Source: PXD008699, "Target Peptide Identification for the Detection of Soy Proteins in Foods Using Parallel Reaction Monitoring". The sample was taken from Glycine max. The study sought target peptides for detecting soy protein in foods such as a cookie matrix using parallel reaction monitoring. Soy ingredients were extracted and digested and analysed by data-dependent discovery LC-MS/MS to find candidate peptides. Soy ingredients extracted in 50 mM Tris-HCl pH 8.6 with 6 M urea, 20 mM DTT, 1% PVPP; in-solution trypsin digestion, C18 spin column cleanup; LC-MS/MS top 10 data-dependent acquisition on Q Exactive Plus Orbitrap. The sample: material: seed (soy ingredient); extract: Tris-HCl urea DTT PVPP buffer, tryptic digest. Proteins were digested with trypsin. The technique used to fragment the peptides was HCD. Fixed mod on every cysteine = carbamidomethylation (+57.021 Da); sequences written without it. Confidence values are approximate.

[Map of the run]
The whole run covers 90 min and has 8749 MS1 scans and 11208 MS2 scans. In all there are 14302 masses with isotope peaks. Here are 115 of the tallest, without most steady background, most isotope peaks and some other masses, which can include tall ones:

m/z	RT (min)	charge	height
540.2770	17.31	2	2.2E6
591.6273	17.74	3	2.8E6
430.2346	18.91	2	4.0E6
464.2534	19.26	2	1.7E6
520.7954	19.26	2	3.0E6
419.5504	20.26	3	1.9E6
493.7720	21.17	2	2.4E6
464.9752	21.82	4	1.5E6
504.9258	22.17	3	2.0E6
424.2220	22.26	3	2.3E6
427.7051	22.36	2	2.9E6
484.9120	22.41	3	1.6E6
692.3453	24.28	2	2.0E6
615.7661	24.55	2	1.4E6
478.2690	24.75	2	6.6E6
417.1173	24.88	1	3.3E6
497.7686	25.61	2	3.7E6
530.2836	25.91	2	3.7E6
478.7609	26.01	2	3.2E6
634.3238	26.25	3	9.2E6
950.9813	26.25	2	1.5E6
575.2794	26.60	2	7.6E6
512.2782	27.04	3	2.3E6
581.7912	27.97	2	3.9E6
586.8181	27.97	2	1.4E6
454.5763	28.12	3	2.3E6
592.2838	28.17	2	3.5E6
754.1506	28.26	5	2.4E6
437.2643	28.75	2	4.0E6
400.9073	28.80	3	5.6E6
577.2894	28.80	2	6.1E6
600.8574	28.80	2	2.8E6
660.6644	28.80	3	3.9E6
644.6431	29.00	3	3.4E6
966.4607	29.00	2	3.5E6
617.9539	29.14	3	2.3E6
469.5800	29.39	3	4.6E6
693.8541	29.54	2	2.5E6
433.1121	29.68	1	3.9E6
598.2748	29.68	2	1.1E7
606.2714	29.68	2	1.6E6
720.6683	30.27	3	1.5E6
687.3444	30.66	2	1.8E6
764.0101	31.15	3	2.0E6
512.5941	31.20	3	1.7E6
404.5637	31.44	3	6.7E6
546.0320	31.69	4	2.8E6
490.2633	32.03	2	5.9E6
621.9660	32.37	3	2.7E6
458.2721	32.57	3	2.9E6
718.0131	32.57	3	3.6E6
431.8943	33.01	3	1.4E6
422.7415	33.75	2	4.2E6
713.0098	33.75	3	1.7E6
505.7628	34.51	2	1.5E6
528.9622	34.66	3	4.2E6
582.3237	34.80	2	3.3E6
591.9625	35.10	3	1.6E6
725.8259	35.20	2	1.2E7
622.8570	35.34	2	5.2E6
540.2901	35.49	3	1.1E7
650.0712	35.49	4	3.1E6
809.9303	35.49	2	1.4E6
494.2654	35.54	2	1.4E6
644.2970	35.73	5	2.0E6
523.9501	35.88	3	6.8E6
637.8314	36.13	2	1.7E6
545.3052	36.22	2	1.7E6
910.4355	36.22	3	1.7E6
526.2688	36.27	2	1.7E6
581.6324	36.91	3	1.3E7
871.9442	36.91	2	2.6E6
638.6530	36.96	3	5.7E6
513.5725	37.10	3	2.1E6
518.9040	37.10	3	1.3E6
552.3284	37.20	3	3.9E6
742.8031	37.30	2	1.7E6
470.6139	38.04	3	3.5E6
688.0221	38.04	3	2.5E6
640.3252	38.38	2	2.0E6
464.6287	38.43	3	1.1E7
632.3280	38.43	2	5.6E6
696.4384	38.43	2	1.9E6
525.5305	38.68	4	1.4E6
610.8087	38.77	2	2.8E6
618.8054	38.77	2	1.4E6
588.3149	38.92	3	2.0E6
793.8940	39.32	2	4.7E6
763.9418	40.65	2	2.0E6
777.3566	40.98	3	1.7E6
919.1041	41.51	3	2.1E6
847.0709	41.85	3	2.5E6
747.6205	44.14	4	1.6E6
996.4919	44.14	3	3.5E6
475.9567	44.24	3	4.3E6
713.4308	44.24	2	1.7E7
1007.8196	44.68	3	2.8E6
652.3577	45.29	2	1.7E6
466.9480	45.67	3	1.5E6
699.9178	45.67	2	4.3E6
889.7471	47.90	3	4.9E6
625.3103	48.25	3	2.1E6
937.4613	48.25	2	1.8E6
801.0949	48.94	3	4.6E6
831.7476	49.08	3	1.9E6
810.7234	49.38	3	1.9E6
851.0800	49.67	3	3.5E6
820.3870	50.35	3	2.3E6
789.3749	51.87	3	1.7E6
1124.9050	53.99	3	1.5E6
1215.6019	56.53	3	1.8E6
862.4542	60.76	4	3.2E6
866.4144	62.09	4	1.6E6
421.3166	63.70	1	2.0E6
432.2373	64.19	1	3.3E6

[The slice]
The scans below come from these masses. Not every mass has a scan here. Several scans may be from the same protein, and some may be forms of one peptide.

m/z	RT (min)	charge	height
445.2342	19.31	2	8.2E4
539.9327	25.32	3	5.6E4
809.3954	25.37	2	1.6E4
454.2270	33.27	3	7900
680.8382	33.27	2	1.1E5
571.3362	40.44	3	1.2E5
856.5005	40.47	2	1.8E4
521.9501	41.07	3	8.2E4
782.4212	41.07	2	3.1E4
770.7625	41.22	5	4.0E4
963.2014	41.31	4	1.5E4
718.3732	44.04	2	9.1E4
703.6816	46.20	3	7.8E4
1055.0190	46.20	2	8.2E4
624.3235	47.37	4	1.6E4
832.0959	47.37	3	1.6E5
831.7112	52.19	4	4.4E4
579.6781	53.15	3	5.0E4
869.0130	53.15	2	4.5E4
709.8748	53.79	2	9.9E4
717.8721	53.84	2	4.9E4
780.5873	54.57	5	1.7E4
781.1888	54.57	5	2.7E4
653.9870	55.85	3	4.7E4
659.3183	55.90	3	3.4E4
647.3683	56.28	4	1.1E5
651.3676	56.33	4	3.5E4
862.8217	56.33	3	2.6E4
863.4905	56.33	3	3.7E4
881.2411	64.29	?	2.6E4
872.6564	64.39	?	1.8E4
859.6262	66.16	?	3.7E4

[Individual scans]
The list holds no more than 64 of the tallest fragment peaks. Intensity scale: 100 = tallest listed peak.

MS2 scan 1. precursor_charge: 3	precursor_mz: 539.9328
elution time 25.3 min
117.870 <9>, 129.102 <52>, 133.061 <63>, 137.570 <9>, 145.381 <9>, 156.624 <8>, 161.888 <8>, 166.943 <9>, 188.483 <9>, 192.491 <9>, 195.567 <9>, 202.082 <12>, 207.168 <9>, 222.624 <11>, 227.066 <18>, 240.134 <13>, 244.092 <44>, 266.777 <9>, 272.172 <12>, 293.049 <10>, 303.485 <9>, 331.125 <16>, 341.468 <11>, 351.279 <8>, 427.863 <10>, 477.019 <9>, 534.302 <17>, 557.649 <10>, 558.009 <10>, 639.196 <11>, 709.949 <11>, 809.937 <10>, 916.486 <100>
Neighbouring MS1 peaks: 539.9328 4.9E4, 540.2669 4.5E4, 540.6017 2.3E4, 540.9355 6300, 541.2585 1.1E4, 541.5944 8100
Interpretation: DQNSEKPGEVYVPR (high)
Protein: Seed linoleate 9S-lipoxygenase-2 (LOX1.2, P09439)
Identified fragments: b2-NH3 at 227.066, b2 at 244.092, y2 at 272.172, internal NSE at 331.125, y4 at 534.302, y8 at 916.486

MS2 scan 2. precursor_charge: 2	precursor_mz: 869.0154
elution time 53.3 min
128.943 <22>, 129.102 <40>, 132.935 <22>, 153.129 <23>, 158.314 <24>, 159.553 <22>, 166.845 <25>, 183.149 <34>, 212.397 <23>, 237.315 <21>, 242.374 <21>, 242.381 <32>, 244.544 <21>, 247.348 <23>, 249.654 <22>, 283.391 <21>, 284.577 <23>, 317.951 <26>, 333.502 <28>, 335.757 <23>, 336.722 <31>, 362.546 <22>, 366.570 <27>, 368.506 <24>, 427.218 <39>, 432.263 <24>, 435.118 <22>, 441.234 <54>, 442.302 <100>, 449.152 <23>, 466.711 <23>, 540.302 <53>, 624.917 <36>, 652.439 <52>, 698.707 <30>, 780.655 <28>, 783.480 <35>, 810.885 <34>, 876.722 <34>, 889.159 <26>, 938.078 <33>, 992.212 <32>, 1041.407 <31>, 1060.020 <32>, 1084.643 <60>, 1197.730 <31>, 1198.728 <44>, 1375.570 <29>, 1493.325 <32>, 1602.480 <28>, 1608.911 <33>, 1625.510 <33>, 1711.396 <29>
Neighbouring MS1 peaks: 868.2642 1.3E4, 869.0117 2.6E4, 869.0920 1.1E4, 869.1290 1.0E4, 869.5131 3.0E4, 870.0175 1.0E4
Interpretation: LPTEVISTIMPLPVVK (high)
Protein: Seed linoleate 9S-lipoxygenase-2 (LOX1.2, P09439)
Identified fragments: y1-H2O at 129.102, a2 at 183.149, internal PTEV at 427.218, b4 at 441.234, y4 at 442.302, b5 at 540.302, y6 at 652.439, y7 at 783.480, y10 at 1084.643, y11 at 1197.730, y11 13C at 1198.728

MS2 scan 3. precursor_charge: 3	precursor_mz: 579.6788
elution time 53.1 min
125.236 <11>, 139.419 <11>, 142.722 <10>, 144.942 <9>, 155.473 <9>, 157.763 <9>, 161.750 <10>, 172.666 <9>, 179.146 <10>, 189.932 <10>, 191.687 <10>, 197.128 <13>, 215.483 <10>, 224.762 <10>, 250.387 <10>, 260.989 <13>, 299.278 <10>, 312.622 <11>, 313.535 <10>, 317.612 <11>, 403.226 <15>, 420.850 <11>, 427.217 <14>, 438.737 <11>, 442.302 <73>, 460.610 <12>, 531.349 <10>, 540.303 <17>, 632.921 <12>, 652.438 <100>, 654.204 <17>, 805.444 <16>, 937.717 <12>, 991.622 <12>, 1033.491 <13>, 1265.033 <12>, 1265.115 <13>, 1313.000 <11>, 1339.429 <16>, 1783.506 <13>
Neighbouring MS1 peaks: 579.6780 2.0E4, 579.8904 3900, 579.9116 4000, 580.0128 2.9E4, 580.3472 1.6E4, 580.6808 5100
Same neutral mass as scan 2, in a different charge state and at about the same time. The peaks in common include scan 2's b5, y4 and y6.
Interpretation: LPTEVISTIMPLPVVK (low)
Protein: Seed linoleate 9S-lipoxygenase-2 (LOX1.2, P09439), if the peptide is right
Identified fragments: internal PTEV at 427.217, y4 at 442.302, b5 at 540.303, y6 at 652.438

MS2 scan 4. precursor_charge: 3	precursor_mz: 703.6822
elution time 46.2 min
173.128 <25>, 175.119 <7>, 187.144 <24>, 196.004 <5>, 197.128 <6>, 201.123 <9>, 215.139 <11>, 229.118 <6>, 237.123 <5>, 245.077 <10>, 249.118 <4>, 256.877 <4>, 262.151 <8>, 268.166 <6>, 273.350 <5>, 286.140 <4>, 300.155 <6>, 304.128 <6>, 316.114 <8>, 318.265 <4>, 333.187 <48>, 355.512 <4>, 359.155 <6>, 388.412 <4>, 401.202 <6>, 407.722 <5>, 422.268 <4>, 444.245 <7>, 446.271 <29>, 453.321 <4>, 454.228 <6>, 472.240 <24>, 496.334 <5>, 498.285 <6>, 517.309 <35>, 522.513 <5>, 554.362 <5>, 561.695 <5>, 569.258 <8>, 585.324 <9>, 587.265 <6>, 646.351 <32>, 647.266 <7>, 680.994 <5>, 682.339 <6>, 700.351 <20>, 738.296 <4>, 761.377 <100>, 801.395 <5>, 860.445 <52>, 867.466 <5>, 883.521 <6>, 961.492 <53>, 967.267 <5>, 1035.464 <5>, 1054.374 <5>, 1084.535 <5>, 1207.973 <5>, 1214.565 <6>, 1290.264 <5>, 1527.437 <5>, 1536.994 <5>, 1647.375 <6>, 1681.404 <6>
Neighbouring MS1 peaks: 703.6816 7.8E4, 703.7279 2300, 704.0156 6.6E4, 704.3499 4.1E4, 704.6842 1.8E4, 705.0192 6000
Interpretation: ITADALDLDGYTVDEALASR (very high)
Protein: Seed linoleate 9S-lipoxygenase-2 (LOX1.2, P09439)
Identified fragments: internal TV-CO at 173.128, y1 at 175.119, a2 at 187.144, b2-H2O at 197.128, internal TV at 201.123, b2 at 215.139, internal LD at 229.118, internal DE at 245.077, y2 at 262.151, b3-H2O at 268.166, internal LDG at 286.140, internal DAL at 300.155, internal DEA at 316.114, y3 at 333.187, internal TADA at 359.155, b4 at 401.202, a5 at 444.245, y4 at 446.271, b5-H2O at 454.228, b5 at 472.240, y5 at 517.309, b6 at 585.324, y6 at 646.351, b7-H2O at 682.339, b7 at 700.351, y7 at 761.377, y8 at 860.445, y9 at 961.492

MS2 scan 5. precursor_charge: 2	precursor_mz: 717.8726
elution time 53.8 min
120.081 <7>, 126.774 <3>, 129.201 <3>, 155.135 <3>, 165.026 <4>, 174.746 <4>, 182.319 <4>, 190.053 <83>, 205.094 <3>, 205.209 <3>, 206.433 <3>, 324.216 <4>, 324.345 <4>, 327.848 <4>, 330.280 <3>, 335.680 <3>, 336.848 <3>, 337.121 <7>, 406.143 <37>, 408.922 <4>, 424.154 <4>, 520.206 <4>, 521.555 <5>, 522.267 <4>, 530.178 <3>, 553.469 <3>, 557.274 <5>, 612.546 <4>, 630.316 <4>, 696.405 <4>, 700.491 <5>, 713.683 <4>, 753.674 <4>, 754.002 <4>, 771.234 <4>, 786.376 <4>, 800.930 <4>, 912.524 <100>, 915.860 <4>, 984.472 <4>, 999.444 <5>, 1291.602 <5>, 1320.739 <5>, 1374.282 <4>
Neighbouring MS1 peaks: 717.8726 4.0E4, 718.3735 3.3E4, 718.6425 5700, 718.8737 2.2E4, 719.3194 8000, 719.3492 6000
Interpretation: (+42.01)-M(+15.99)FSVPGVSGILNR (high)
Protein: Seed linoleate 9S-lipoxygenase-2 (LOX1.2, P09439)
Identified fragments: imm F at 120.081, b1 at 190.053, b2 at 337.121, b3-H2O at 406.143, b3 at 424.154, y9 at 912.524

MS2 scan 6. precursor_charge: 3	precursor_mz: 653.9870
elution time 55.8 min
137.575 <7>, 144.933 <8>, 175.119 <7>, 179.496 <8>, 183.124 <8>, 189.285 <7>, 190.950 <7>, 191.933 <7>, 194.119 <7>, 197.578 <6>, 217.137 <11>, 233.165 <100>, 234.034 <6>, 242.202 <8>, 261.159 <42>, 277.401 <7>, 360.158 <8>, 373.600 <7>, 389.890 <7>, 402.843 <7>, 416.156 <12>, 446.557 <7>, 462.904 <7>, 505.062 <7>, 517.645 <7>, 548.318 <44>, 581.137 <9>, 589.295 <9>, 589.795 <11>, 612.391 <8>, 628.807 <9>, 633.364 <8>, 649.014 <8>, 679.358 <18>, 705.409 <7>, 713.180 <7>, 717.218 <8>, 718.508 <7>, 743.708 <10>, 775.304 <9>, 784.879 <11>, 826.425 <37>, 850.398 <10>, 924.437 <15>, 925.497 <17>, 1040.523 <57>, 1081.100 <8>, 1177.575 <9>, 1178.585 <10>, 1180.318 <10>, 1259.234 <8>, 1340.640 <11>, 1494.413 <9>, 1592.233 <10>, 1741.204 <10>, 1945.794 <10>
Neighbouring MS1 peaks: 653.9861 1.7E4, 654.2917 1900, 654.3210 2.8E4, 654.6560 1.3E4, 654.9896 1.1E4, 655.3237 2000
Interpretation: LFMLDYHDVFMPYIR (very high)
Protein: Seed linoleate 9S-lipoxygenase-2 (LOX1.2, P09439)
Identified fragments: y1 at 175.119, a2 at 233.165, b2 at 261.159, internal MLD at 360.158, internal DYH at 416.156, y4 at 548.318, y9++ at 589.295, y9++ 13C at 589.795, y5 at 679.358, y12++ at 784.879, y6 at 826.425, y13++ at 850.398, y7 at 925.497, y8 at 1040.523, y9 at 1177.575, y9 13C at 1178.585, y10 at 1340.640

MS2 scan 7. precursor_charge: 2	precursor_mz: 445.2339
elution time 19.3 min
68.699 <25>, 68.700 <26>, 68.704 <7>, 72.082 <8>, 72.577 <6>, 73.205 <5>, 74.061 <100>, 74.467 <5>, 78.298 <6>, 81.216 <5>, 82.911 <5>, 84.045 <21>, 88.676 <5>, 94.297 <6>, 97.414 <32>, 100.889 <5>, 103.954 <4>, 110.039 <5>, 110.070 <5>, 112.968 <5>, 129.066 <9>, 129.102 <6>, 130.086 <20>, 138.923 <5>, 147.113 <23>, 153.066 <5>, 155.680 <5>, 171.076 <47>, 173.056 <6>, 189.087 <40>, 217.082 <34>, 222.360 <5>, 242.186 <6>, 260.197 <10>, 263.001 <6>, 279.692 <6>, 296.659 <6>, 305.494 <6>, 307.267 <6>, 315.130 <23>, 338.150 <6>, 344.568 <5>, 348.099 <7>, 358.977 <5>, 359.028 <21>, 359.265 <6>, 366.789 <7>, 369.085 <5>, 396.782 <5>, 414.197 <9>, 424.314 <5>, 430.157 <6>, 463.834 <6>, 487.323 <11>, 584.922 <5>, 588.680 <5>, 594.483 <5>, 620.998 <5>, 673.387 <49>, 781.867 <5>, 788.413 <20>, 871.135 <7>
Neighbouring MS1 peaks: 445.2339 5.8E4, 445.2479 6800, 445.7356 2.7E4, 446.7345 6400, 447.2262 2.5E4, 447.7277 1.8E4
Interpretation: TDGEQVLK (very high)
Protein: Seed linoleate 9S-lipoxygenase-2 (LOX1.2, P09439)
Identified fragments: imm V at 72.082, a1 at 74.061, imm E-H2O at 84.045, y1-H2O at 129.102, y1-NH3 at 130.086, y1 at 147.113, internal DG at 173.056, a2 at 189.087, b2 at 217.082, y2-H2O at 242.186, y2 at 260.197, internal GEQ at 315.130, y3 at 359.265, internal GEQV at 414.197, internal DGEQ at 430.157, y4 at 487.323, y6 at 673.387, y7 at 788.413

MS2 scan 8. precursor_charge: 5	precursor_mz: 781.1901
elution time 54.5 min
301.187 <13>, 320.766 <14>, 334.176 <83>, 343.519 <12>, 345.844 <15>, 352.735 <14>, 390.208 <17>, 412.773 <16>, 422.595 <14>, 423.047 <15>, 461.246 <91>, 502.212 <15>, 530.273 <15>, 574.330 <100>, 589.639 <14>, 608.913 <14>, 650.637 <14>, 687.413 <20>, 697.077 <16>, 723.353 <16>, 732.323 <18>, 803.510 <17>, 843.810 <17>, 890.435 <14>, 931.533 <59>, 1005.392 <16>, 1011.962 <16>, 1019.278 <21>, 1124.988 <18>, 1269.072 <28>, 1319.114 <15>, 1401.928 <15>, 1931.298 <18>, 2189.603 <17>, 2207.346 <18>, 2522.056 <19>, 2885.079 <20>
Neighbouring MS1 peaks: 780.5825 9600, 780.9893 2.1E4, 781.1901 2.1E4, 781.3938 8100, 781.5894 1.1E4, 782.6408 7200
Interpretation: AYVVVNDSCYHQLMSHWLNTHAVIEPFIIATNR with an M+3 precursor (low)
Protein: Seed linoleate 9S-lipoxygenase-2 (LOX1.2, P09439), if the peptide is right
Identified fragments: b3 at 334.176, y3 at 390.208, y4 at 461.246, y5 at 574.330, y6 at 687.413, y8 at 931.533

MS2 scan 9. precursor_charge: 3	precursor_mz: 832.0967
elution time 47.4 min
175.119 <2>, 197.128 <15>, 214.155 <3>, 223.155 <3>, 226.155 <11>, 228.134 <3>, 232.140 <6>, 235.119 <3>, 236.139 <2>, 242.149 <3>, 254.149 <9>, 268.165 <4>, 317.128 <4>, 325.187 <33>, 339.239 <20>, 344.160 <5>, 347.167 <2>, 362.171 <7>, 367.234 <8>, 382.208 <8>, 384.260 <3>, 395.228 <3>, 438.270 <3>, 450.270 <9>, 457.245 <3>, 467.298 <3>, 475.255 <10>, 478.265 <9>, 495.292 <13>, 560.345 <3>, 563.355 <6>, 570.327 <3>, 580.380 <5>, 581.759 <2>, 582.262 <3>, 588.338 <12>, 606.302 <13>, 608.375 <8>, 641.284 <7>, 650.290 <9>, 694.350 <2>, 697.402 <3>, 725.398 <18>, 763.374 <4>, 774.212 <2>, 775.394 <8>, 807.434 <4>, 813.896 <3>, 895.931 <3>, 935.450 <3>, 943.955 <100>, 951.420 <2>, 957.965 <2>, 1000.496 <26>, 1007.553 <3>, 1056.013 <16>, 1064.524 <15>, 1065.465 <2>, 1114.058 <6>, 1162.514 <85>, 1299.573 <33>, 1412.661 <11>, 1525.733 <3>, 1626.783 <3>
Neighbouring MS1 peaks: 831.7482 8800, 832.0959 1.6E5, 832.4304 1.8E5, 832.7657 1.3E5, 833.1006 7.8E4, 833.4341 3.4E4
Interpretation: LGPVQLPYTLLHPNSEEGLTCR (very high)
Protein: a variant or close relative of Seed linoleate 9S-lipoxygenase-2 (LOX1.2, P09439)
Identified fragments: y1 at 175.119, internal PV at 197.128, internal QL-CO at 214.155, internal VQ at 228.134, internal HP at 235.119, internal QL at 242.149, internal GPV at 254.149, b3 at 268.165, internal PVQ at 325.187, a4 at 339.239, internal PYT-H2O at 344.160, internal PYT at 362.171, b4 at 367.234, internal GPVQ at 382.208, internal PVQL at 438.270, a5 at 467.298, internal LPYT at 475.255, b5-NH3 at 478.265, b5 at 495.292, a6 at 580.380, y10++ at 581.759, y10++ 13C at 582.262, internal PYTLL at 588.338, y5 at 606.302, b6 at 608.375, y11-H2O++ at 641.284, y11++ at 650.290, internal PYTLLH at 725.398, y13++ at 763.374, y20+++ at 775.394, b15-NH3++ at 807.434, y14++ at 813.896, y16-NH3++ at 935.450, y16++ at 943.955, y8 at 951.420, y17++ at 1000.496, y18-NH3++ at 1056.013, y18++ at 1064.524, y9 at 1065.465, y19++ at 1114.058, y10 at 1162.514, y11 at 1299.573, y12 at 1412.661, y13 at 1525.733, y14 at 1626.783

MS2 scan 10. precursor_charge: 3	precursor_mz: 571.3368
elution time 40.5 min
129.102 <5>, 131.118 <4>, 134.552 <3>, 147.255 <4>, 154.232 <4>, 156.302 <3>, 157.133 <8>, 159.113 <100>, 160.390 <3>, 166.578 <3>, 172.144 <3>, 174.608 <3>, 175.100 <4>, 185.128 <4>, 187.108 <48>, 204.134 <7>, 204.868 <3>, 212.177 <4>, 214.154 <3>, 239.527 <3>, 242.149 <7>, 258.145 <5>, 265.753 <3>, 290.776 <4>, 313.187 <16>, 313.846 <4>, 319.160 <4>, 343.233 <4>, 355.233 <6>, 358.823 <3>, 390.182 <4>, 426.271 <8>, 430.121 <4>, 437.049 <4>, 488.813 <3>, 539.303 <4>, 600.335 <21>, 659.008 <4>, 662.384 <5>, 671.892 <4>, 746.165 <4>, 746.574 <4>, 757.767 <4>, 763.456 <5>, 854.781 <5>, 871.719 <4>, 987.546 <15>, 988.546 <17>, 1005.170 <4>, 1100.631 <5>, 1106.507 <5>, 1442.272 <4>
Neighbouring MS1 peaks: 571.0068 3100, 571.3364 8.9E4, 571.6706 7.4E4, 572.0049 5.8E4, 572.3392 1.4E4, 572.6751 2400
Interpretation: SVALQLISATKPLAN(+0.98)GK (high)
Protein: Seed linoleate 9S-lipoxygenase-2 (LOX1.2, P09439)
Identified fragments: y1-H2O at 129.102, internal AL-CO at 157.133, a2 at 159.113, internal AL at 185.128, b2 at 187.108, y2 at 204.134, internal LQ-CO at 214.154, internal LQ at 242.149, b3 at 258.145, internal ALQ at 313.187, y3 at 319.160, internal LQL at 355.233, internal ALQL at 426.271, y6 at 600.335, y13-H2O++ at 662.384, y15++ at 763.456, y10 at 987.546, y10 13C at 988.546, y11 at 1100.631

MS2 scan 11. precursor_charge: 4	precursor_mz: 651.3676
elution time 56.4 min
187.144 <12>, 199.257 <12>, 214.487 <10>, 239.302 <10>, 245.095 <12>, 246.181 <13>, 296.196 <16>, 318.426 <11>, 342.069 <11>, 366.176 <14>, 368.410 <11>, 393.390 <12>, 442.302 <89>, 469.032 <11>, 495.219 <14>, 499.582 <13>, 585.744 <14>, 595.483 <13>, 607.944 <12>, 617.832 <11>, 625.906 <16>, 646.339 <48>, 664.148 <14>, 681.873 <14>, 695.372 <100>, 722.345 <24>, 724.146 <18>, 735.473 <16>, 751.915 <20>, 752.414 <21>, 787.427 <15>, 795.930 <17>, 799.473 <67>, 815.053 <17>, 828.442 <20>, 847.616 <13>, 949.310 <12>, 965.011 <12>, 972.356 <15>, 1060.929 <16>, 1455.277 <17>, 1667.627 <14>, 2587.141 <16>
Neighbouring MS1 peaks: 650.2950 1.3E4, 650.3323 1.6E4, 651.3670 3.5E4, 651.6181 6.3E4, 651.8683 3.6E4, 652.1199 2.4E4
Interpretation: DLHEGGIKLPTEVISTIM(+15.99)PLPVVK (high)
Protein: Seed linoleate 9S-lipoxygenase-2 (LOX1.2, P09439)
Identified fragments: y2 at 246.181, internal PVV at 296.196, b3 at 366.176, y4 at 442.302, b4 at 495.219, b13++ at 695.372, b7 at 722.345, y7-CH4SO at 735.473, b14++ at 751.915, b14++ 13C at 752.414, y7 at 799.473

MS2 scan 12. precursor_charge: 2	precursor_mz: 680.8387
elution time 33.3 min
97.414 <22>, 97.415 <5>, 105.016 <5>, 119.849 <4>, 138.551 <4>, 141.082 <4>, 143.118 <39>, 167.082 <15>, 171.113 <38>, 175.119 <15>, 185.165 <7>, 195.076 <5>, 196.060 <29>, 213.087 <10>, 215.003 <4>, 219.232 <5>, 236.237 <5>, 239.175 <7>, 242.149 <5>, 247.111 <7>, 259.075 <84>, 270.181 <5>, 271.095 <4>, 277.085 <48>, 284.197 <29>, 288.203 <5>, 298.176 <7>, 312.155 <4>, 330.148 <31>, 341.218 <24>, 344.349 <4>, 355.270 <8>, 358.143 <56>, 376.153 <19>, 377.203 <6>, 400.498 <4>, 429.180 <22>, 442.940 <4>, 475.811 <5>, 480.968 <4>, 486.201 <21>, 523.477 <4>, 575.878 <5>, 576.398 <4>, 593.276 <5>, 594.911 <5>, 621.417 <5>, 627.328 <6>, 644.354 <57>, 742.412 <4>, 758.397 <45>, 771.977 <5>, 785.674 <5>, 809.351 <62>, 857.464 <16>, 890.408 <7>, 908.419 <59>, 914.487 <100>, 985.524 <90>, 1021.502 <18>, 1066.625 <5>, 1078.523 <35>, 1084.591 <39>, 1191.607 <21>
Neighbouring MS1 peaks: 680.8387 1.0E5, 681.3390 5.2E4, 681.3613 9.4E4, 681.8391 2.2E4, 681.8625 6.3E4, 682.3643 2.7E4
Interpretation: EM(+15.99)VAGVNPCVIR (very high)
Protein: Seed linoleate 9S-lipoxygenase-2 (LOX1.2, P09439)
Identified fragments: y1 at 175.119, b2-CH4SO at 213.087, internal M(+15.99)V at 247.111, b2-H2O at 259.075, b2 at 277.085, y2 at 288.203, b3-CH4SO at 312.155, b3-H2O at 358.143, b3 at 376.153, b4-H2O at 429.180, b5-H2O at 486.201, y5-NH3 at 627.328, y5 at 644.354, y6 at 758.397, y7 at 857.464, y8 at 914.487, y9 at 985.524, y10 at 1084.591
Likely co-fragmented peptide: AVLGLVSESETEK, 2+, precursor 681.36. Ions: b2 at 171.113, b3 at 284.197, b4 at 341.218, y3 at 377.203, y5 at 593.276, y7 at 809.351, y8 at 908.419, y9 at 1021.502, y10 at 1078.523, y11 at 1191.607

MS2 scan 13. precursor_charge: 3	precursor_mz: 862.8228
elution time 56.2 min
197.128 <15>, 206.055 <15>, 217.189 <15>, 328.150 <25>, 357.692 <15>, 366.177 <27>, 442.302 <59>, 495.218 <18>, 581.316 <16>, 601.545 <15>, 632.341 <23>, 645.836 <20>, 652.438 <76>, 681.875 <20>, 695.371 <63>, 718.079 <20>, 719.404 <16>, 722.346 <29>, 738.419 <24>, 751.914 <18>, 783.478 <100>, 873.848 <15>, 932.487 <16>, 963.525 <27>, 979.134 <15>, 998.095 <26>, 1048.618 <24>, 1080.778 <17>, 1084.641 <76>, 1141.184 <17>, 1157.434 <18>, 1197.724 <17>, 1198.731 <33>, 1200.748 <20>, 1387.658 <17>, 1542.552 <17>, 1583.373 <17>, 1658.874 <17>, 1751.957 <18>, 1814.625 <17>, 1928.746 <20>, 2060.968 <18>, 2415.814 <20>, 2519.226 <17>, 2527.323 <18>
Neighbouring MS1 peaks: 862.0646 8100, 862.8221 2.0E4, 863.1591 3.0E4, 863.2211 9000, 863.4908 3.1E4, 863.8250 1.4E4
Compared with scan 11, this peptide measures about 15.99 Da lighter. The peaks in common include scan 11's b3, b4, b7, b13++, b14++ and y4. Moved by the same mass: scan 11's y7 to 783.478.
Interpretation: DLHEGGIKLPTEVISTIMPLPVVK (high)
Protein: Seed linoleate 9S-lipoxygenase-2 (LOX1.2, P09439)
Identified fragments: internal PV at 197.128, internal PTE at 328.150, b3 at 366.177, y4 at 442.302, b4 at 495.218, b11++ at 581.316, b12++ at 645.836, y6 at 652.438, b13++ at 695.371, b7 at 722.346, b14++ at 751.914, y7 at 783.478, b9 at 963.525, y10 at 1084.641, y11 at 1197.724

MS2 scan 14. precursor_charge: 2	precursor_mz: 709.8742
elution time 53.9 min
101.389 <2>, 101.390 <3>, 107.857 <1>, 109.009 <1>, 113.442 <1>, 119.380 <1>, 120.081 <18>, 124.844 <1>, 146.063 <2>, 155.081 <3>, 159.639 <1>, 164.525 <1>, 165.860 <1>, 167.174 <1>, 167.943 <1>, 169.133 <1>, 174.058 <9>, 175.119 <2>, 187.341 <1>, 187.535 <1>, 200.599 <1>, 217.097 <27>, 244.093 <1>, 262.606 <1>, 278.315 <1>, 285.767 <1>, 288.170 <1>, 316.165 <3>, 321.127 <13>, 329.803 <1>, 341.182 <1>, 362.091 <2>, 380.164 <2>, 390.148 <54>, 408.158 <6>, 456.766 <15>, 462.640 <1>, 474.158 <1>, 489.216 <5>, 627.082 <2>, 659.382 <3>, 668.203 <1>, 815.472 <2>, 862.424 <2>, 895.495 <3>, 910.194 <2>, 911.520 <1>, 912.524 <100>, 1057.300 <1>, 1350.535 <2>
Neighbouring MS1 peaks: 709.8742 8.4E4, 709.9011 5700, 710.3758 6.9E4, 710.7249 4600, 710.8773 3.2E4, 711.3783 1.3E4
Compared with scan 5, this peptide measures about 16.00 Da lighter. Recurring here: that scan's y9. Shifted by that mass: that scan's b1 to 174.058, b2 to 321.127, b3 to 408.158.
Interpretation: (+42.01)-MFSVPGVSGILNR (very high)
Protein: Seed linoleate 9S-lipoxygenase-2 (LOX1.2, P09439)
Identified fragments: imm F at 120.081, a1 at 146.063, internal PG at 155.081, b1 at 174.058, y1 at 175.119, b2 at 321.127, internal SVPG at 341.182, a3 at 380.164, b3-H2O at 390.148, b3 at 408.158, y9++ at 456.766, b4-H2O at 489.216, y6 at 659.382, y8 at 815.472, y9-NH3 at 895.495, y9 at 912.524

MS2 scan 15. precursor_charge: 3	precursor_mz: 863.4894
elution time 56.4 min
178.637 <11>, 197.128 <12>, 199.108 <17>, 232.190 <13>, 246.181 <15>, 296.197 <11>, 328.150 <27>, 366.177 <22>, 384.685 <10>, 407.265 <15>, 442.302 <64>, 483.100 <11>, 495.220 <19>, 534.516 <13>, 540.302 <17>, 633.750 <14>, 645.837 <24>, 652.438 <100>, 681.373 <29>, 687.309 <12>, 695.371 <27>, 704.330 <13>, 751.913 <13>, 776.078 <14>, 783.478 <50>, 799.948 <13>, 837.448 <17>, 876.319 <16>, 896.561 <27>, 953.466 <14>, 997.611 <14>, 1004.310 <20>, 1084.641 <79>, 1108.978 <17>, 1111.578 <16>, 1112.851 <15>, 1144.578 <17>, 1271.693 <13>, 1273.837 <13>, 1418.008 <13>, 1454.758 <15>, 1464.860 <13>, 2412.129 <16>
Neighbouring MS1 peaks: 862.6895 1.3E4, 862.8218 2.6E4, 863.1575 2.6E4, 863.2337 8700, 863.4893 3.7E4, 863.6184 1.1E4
Interpretation: DLHEGGIKLPTEVISTIMPLPVVK with an M+2 precursor (high)
Protein: Seed linoleate 9S-lipoxygenase-2 (LOX1.2, P09439)
Identified fragments: internal PV at 197.128, internal PT at 199.108, y2 at 246.181, internal PVV at 296.197, internal PTE at 328.150, b3 at 366.177, internal PLPV at 407.265, y4 at 442.302, b4 at 495.220, internal PTEVI at 540.302, b12++ at 645.837, y6 at 652.438, b13++ at 695.371, b7-H2O at 704.330, b14++ at 751.913, y7 at 783.478, b16-NH3++ at 837.448, y8 at 896.561, y9 at 997.611, y10 at 1084.641

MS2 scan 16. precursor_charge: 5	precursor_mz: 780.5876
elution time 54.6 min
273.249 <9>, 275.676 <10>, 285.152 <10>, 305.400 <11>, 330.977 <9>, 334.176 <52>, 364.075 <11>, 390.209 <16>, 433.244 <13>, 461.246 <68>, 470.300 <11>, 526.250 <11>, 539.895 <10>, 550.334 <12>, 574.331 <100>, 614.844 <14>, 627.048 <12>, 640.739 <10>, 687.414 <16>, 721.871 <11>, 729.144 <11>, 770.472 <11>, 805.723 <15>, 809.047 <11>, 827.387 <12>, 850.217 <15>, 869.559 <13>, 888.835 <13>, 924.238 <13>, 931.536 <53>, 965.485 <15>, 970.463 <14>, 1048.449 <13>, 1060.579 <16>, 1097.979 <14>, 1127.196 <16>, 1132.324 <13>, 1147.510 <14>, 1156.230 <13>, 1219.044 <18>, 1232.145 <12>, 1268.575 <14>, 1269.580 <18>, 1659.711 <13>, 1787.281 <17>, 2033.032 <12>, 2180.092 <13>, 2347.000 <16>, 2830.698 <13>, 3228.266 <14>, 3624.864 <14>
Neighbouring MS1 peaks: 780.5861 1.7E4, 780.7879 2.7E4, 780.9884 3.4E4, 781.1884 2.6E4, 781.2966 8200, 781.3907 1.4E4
Interpretation: AYVVVNDSCYHQLMSHWLNTHAVIEPFIIATNR (high)
Protein: Seed linoleate 9S-lipoxygenase-2 (LOX1.2, P09439)
Identified fragments: b3 at 334.176, y3 at 390.209, b4 at 433.244, y4 at 461.246, y5 at 574.331, y6 at 687.414, y8 at 931.536, y9 at 1060.579, y29+++ at 1156.230, y21++ at 1232.145, b21-H2O++ at 1269.580

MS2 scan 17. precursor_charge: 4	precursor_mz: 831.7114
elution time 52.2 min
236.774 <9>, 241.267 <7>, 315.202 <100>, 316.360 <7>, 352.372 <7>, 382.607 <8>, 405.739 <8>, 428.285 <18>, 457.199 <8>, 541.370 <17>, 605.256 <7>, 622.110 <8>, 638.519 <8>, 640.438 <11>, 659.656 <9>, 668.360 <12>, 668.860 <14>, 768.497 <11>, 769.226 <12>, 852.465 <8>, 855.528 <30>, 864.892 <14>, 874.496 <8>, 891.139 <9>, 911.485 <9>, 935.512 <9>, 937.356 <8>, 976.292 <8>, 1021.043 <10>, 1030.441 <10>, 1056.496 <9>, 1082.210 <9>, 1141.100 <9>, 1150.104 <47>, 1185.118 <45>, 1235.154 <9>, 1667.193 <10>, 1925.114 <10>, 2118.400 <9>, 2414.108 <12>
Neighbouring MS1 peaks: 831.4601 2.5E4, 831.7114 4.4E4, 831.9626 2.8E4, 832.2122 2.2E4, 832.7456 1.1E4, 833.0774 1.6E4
Interpretation: EN(+0.98)GTLKPVAIELSLPHPAGDLSGAVSQVILPAK with an M+1 precursor (high)
Protein: Seed linoleate 9S-lipoxygenase-2 (LOX1.2, P09439)
Identified fragments: y3 at 315.202, y4 at 428.285, y5 at 541.370, y6 at 640.438, b13-H2O++ at 668.360, b13-H2O++ 13C at 668.860, y7 at 768.497, y8 at 855.528, b9 at 911.485, b24++ at 1185.118

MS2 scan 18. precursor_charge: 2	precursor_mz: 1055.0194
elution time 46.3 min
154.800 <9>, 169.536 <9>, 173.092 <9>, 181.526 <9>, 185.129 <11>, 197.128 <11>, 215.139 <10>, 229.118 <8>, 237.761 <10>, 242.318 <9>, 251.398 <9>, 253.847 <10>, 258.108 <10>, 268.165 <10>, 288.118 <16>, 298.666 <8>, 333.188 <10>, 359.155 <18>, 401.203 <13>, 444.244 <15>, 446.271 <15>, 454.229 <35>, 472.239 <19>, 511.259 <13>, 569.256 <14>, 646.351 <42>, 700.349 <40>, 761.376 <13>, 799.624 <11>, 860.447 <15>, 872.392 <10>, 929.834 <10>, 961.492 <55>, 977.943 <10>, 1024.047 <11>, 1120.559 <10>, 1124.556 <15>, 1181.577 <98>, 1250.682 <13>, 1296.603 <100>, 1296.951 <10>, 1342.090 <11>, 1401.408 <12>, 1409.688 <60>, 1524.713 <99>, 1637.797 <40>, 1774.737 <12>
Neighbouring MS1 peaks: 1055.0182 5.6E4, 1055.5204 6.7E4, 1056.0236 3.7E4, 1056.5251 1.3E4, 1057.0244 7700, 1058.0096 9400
Same neutral mass as scan 4, at another charge and at about the same time. Shared peaks include scan 4's b5, b7, y3, y4, y6, y7, y8 and y9.
Interpretation: ITADALDLDGYTVDEALASR (very high)
Protein: Seed linoleate 9S-lipoxygenase-2 (LOX1.2, P09439)
Identified fragments: internal TA at 173.092, internal AL at 185.129, b2-H2O at 197.128, b2 at 215.139, internal LD at 229.118, internal ADA at 258.108, b3-H2O at 268.165, internal TAD at 288.118, y3 at 333.188, internal TADA at 359.155, b4 at 401.203, a5 at 444.244, y4 at 446.271, b5-H2O at 454.229, b5 at 472.239, y6 at 646.351, b7 at 700.349, y7 at 761.376, y8 at 860.447, y9 at 961.492, y10 at 1124.556, y11 at 1181.577, y12 at 1296.603, y13 at 1409.688, y14 at 1524.713, y15 at 1637.797

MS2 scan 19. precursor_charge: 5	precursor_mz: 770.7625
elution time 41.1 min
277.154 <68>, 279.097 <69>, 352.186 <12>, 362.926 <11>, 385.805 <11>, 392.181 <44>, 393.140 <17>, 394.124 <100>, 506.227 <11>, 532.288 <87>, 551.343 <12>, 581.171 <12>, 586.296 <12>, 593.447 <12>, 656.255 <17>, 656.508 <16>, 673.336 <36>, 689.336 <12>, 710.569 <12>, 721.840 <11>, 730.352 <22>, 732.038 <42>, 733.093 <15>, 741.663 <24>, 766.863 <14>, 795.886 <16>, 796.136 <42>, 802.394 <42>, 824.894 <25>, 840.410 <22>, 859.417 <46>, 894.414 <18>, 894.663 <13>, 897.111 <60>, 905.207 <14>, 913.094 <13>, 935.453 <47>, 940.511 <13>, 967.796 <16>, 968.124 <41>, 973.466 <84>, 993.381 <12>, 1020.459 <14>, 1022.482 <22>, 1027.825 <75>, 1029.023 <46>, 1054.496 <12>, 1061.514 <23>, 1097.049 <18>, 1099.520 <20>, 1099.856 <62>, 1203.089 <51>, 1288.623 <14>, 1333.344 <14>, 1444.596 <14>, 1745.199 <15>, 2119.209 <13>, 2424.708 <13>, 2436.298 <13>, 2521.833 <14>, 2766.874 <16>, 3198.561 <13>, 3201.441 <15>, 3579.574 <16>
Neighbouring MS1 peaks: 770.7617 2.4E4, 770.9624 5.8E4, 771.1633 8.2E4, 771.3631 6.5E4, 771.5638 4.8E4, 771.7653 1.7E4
Interpretation: IYDYDVYNDLGNPDHGENFARPILGGSSTHPYPR (high)
Protein: Seed linoleate 9S-lipoxygenase-2 (LOX1.2, P09439)
Identified fragments: b2 at 277.154, b3 at 392.181, internal YND at 393.140, internal DYD at 394.124, internal YNDL at 506.227, y4 at 532.288, y11++ at 586.296, y22+++ at 802.394, y23+++ at 840.410, y24+++ at 859.417, y25+++ at 897.111, y26+++ at 935.453, y27+++ at 973.466, y28+++ at 1027.825, y20++ at 1097.049, y22++ at 1203.089, y24++ at 1288.623

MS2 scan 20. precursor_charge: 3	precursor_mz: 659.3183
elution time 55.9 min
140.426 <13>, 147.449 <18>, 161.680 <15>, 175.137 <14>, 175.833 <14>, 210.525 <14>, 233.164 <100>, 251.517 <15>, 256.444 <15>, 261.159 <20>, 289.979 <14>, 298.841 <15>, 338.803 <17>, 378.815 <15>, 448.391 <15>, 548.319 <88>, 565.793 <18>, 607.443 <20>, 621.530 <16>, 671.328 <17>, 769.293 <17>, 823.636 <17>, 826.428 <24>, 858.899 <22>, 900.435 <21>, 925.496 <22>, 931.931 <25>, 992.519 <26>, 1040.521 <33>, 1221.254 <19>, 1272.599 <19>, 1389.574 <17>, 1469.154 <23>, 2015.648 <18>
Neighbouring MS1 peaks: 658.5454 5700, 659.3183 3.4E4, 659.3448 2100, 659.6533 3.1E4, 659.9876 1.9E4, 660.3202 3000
Relative to scan 6, the neutral mass is about 15.99 Da heavier. The peaks in common include that scan's b2, y4, y6, y7 and y8.
Interpretation: LFM(+15.99)LDYHDVFMPYIR (high)
Protein: Seed linoleate 9S-lipoxygenase-2 (LOX1.2, P09439)
Identified fragments: a2 at 233.164, b2 at 261.159, y4 at 548.319, y6 at 826.428, y7 at 925.496, y14++ at 931.931, y8 at 1040.521

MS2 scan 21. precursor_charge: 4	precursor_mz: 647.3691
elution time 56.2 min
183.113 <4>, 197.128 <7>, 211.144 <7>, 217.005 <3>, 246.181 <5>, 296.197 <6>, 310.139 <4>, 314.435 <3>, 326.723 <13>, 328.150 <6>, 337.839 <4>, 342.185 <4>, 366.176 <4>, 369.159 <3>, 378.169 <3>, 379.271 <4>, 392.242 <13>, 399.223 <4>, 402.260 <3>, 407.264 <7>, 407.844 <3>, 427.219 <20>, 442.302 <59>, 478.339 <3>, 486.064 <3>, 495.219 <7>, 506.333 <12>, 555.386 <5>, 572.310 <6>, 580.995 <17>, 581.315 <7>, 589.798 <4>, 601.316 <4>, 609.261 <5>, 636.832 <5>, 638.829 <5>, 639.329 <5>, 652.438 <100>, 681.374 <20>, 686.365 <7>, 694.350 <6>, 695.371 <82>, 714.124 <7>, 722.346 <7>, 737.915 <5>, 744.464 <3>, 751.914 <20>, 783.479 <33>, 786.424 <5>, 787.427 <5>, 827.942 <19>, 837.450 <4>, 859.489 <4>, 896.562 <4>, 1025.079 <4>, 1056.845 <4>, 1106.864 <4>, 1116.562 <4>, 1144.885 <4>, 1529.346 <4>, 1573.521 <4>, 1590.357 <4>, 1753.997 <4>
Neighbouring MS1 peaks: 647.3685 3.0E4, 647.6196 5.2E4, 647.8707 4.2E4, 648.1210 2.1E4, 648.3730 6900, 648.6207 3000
The same neutral mass as scan 13, in a different charge state and at about the same time. The peaks in common include that scan's b4, b7, b11++, b13++, b14++, y4, y6 and y7.
Interpretation: DLHEGGIKLPTEVISTIMPLPVVK (very high)
Protein: Seed linoleate 9S-lipoxygenase-2 (LOX1.2, P09439)
Identified fragments: internal PV at 197.128, internal LP at 211.144, y2 at 246.181, internal PVV at 296.197, internal PTE-H2O at 310.139, y6++ at 326.723, internal PTE at 328.150, internal IMP at 342.185, b3 at 366.176, y7++ at 392.242, internal PLPV at 407.264, internal PTEV at 427.219, y4 at 442.302, b4 at 495.219, internal PLPVV at 506.333, y5 at 555.386, b11-H2O++ at 572.310, b11++ at 581.315, b6 at 609.261, b12-H2O++ at 636.832, y6 at 652.438, b13-H2O++ at 686.365, a7 at 694.350, b13++ at 695.371, b7 at 722.346, b14++ at 751.914, y7 at 783.479, b15-H2O++ at 786.424, y8 at 896.562

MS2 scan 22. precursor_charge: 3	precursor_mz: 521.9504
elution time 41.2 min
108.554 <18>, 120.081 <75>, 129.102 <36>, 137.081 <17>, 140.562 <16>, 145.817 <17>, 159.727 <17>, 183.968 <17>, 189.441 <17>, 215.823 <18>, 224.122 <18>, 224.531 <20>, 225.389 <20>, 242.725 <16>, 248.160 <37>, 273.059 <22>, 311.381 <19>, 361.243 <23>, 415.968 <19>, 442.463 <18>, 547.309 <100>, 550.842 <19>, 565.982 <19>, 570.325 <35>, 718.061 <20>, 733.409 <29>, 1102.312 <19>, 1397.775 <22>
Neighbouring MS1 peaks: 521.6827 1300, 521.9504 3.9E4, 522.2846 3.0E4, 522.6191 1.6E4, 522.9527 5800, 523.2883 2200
Interpretation: KNVLDFNSVADLTK (high)
Protein: Seed linoleate 9S-lipoxygenase-2 (LOX1.2, P09439)
Identified fragments: imm F at 120.081, y1-H2O at 129.102, y2 at 248.160, y3 at 361.243, y5 at 547.309, b5 at 570.325, y7 at 733.409

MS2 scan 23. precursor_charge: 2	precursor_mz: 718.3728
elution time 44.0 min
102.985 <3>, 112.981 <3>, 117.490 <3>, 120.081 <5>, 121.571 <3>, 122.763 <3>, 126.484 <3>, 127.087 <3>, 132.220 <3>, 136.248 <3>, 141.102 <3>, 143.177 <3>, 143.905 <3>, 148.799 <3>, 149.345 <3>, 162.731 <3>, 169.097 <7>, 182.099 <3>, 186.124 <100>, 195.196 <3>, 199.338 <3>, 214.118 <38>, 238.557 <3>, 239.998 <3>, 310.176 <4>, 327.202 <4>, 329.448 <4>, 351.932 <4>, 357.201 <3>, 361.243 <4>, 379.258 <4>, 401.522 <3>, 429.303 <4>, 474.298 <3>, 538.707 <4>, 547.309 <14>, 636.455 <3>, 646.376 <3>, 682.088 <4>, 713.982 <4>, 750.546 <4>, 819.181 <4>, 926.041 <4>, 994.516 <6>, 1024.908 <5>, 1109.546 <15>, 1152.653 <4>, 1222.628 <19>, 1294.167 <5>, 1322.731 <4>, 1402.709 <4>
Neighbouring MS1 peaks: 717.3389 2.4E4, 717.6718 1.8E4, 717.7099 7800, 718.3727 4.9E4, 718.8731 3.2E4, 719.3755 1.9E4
Interpretation: NVLDFNSVADLTK (very high)
Protein: Seed linoleate 9S-lipoxygenase-2 (LOX1.2, P09439)
Identified fragments: imm F at 120.081, a2 at 186.124, b2 at 214.118, b3-NH3 at 310.176, b3 at 327.202, y3 at 361.243, y5 at 547.309, y6 at 646.376, y9 at 994.516, y10 at 1109.546, y11 at 1222.628

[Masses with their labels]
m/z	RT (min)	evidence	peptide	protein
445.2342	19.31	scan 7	TDGEQVLK	LOX1.2
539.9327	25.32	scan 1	DQNSEKPGEVYVPR	LOX1.2
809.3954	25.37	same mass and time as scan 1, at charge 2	DQNSEKPGEVYVPR	LOX1.2
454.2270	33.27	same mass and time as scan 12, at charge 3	EM(+15.99)VAGVNPCVIR	LOX1.2
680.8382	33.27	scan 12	EM(+15.99)VAGVNPCVIR	LOX1.2
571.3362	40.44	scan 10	SVALQLISATKPLAN(+0.98)GK	LOX1.2
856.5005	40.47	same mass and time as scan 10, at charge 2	SVALQLISATKPLAN(+0.98)GK	LOX1.2
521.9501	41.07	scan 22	KNVLDFNSVADLTK	LOX1.2
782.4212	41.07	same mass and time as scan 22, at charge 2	KNVLDFNSVADLTK	LOX1.2
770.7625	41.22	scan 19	IYDYDVYNDLGNPDHGENFARPILGGSSTHPYPR	LOX1.2
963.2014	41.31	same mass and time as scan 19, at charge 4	IYDYDVYNDLGNPDHGENFARPILGGSSTHPYPR	LOX1.2
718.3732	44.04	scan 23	NVLDFNSVADLTK	LOX1.2
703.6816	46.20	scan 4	ITADALDLDGYTVDEALASR	LOX1.2
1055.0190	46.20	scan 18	ITADALDLDGYTVDEALASR	LOX1.2
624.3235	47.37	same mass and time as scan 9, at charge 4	LGPVQLPYTLLHPNSEEGLTCR	a variant or close relative of LOX1.2
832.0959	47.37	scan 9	LGPVQLPYTLLHPNSEEGLTCR	a variant or close relative of LOX1.2
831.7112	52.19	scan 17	EN(+0.98)GTLKPVAIELSLPHPAGDLSGAVSQVILPAK with an M+1 precursor	LOX1.2
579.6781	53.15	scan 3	LPTEVISTIMPLPVVK (uncertain)	LOX1.2, if the peptide is right
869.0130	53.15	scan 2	LPTEVISTIMPLPVVK	LOX1.2
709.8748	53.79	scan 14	(+42.01)-MFSVPGVSGILNR	LOX1.2
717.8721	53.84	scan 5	(+42.01)-M(+15.99)FSVPGVSGILNR	LOX1.2
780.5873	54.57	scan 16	AYVVVNDSCYHQLMSHWLNTHAVIEPFIIATNR	LOX1.2
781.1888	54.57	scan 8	AYVVVNDSCYHQLMSHWLNTHAVIEPFIIATNR with an M+3 precursor (uncertain)	LOX1.2, if the peptide is right
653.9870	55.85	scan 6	LFMLDYHDVFMPYIR	LOX1.2
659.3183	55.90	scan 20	LFM(+15.99)LDYHDVFMPYIR	LOX1.2
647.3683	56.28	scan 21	DLHEGGIKLPTEVISTIMPLPVVK	LOX1.2
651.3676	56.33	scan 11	DLHEGGIKLPTEVISTIM(+15.99)PLPVVK	LOX1.2
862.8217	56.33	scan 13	DLHEGGIKLPTEVISTIMPLPVVK	LOX1.2
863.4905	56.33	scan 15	DLHEGGIKLPTEVISTIMPLPVVK with an M+2 precursor	LOX1.2
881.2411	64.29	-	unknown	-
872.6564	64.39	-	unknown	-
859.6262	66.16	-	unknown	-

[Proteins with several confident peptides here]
- Scans 1, 2, 4, 5, 6, 7, 9, 10, 11, 12, 13, 14, 15, 16, 17, 18, 19, 20, 21, 22 and 23: 15 peptides of Seed linoleate 9S-lipoxygenase-2 (LOX1.2, P09439) or of its close relatives. Scans 3 and 8 may belong here too.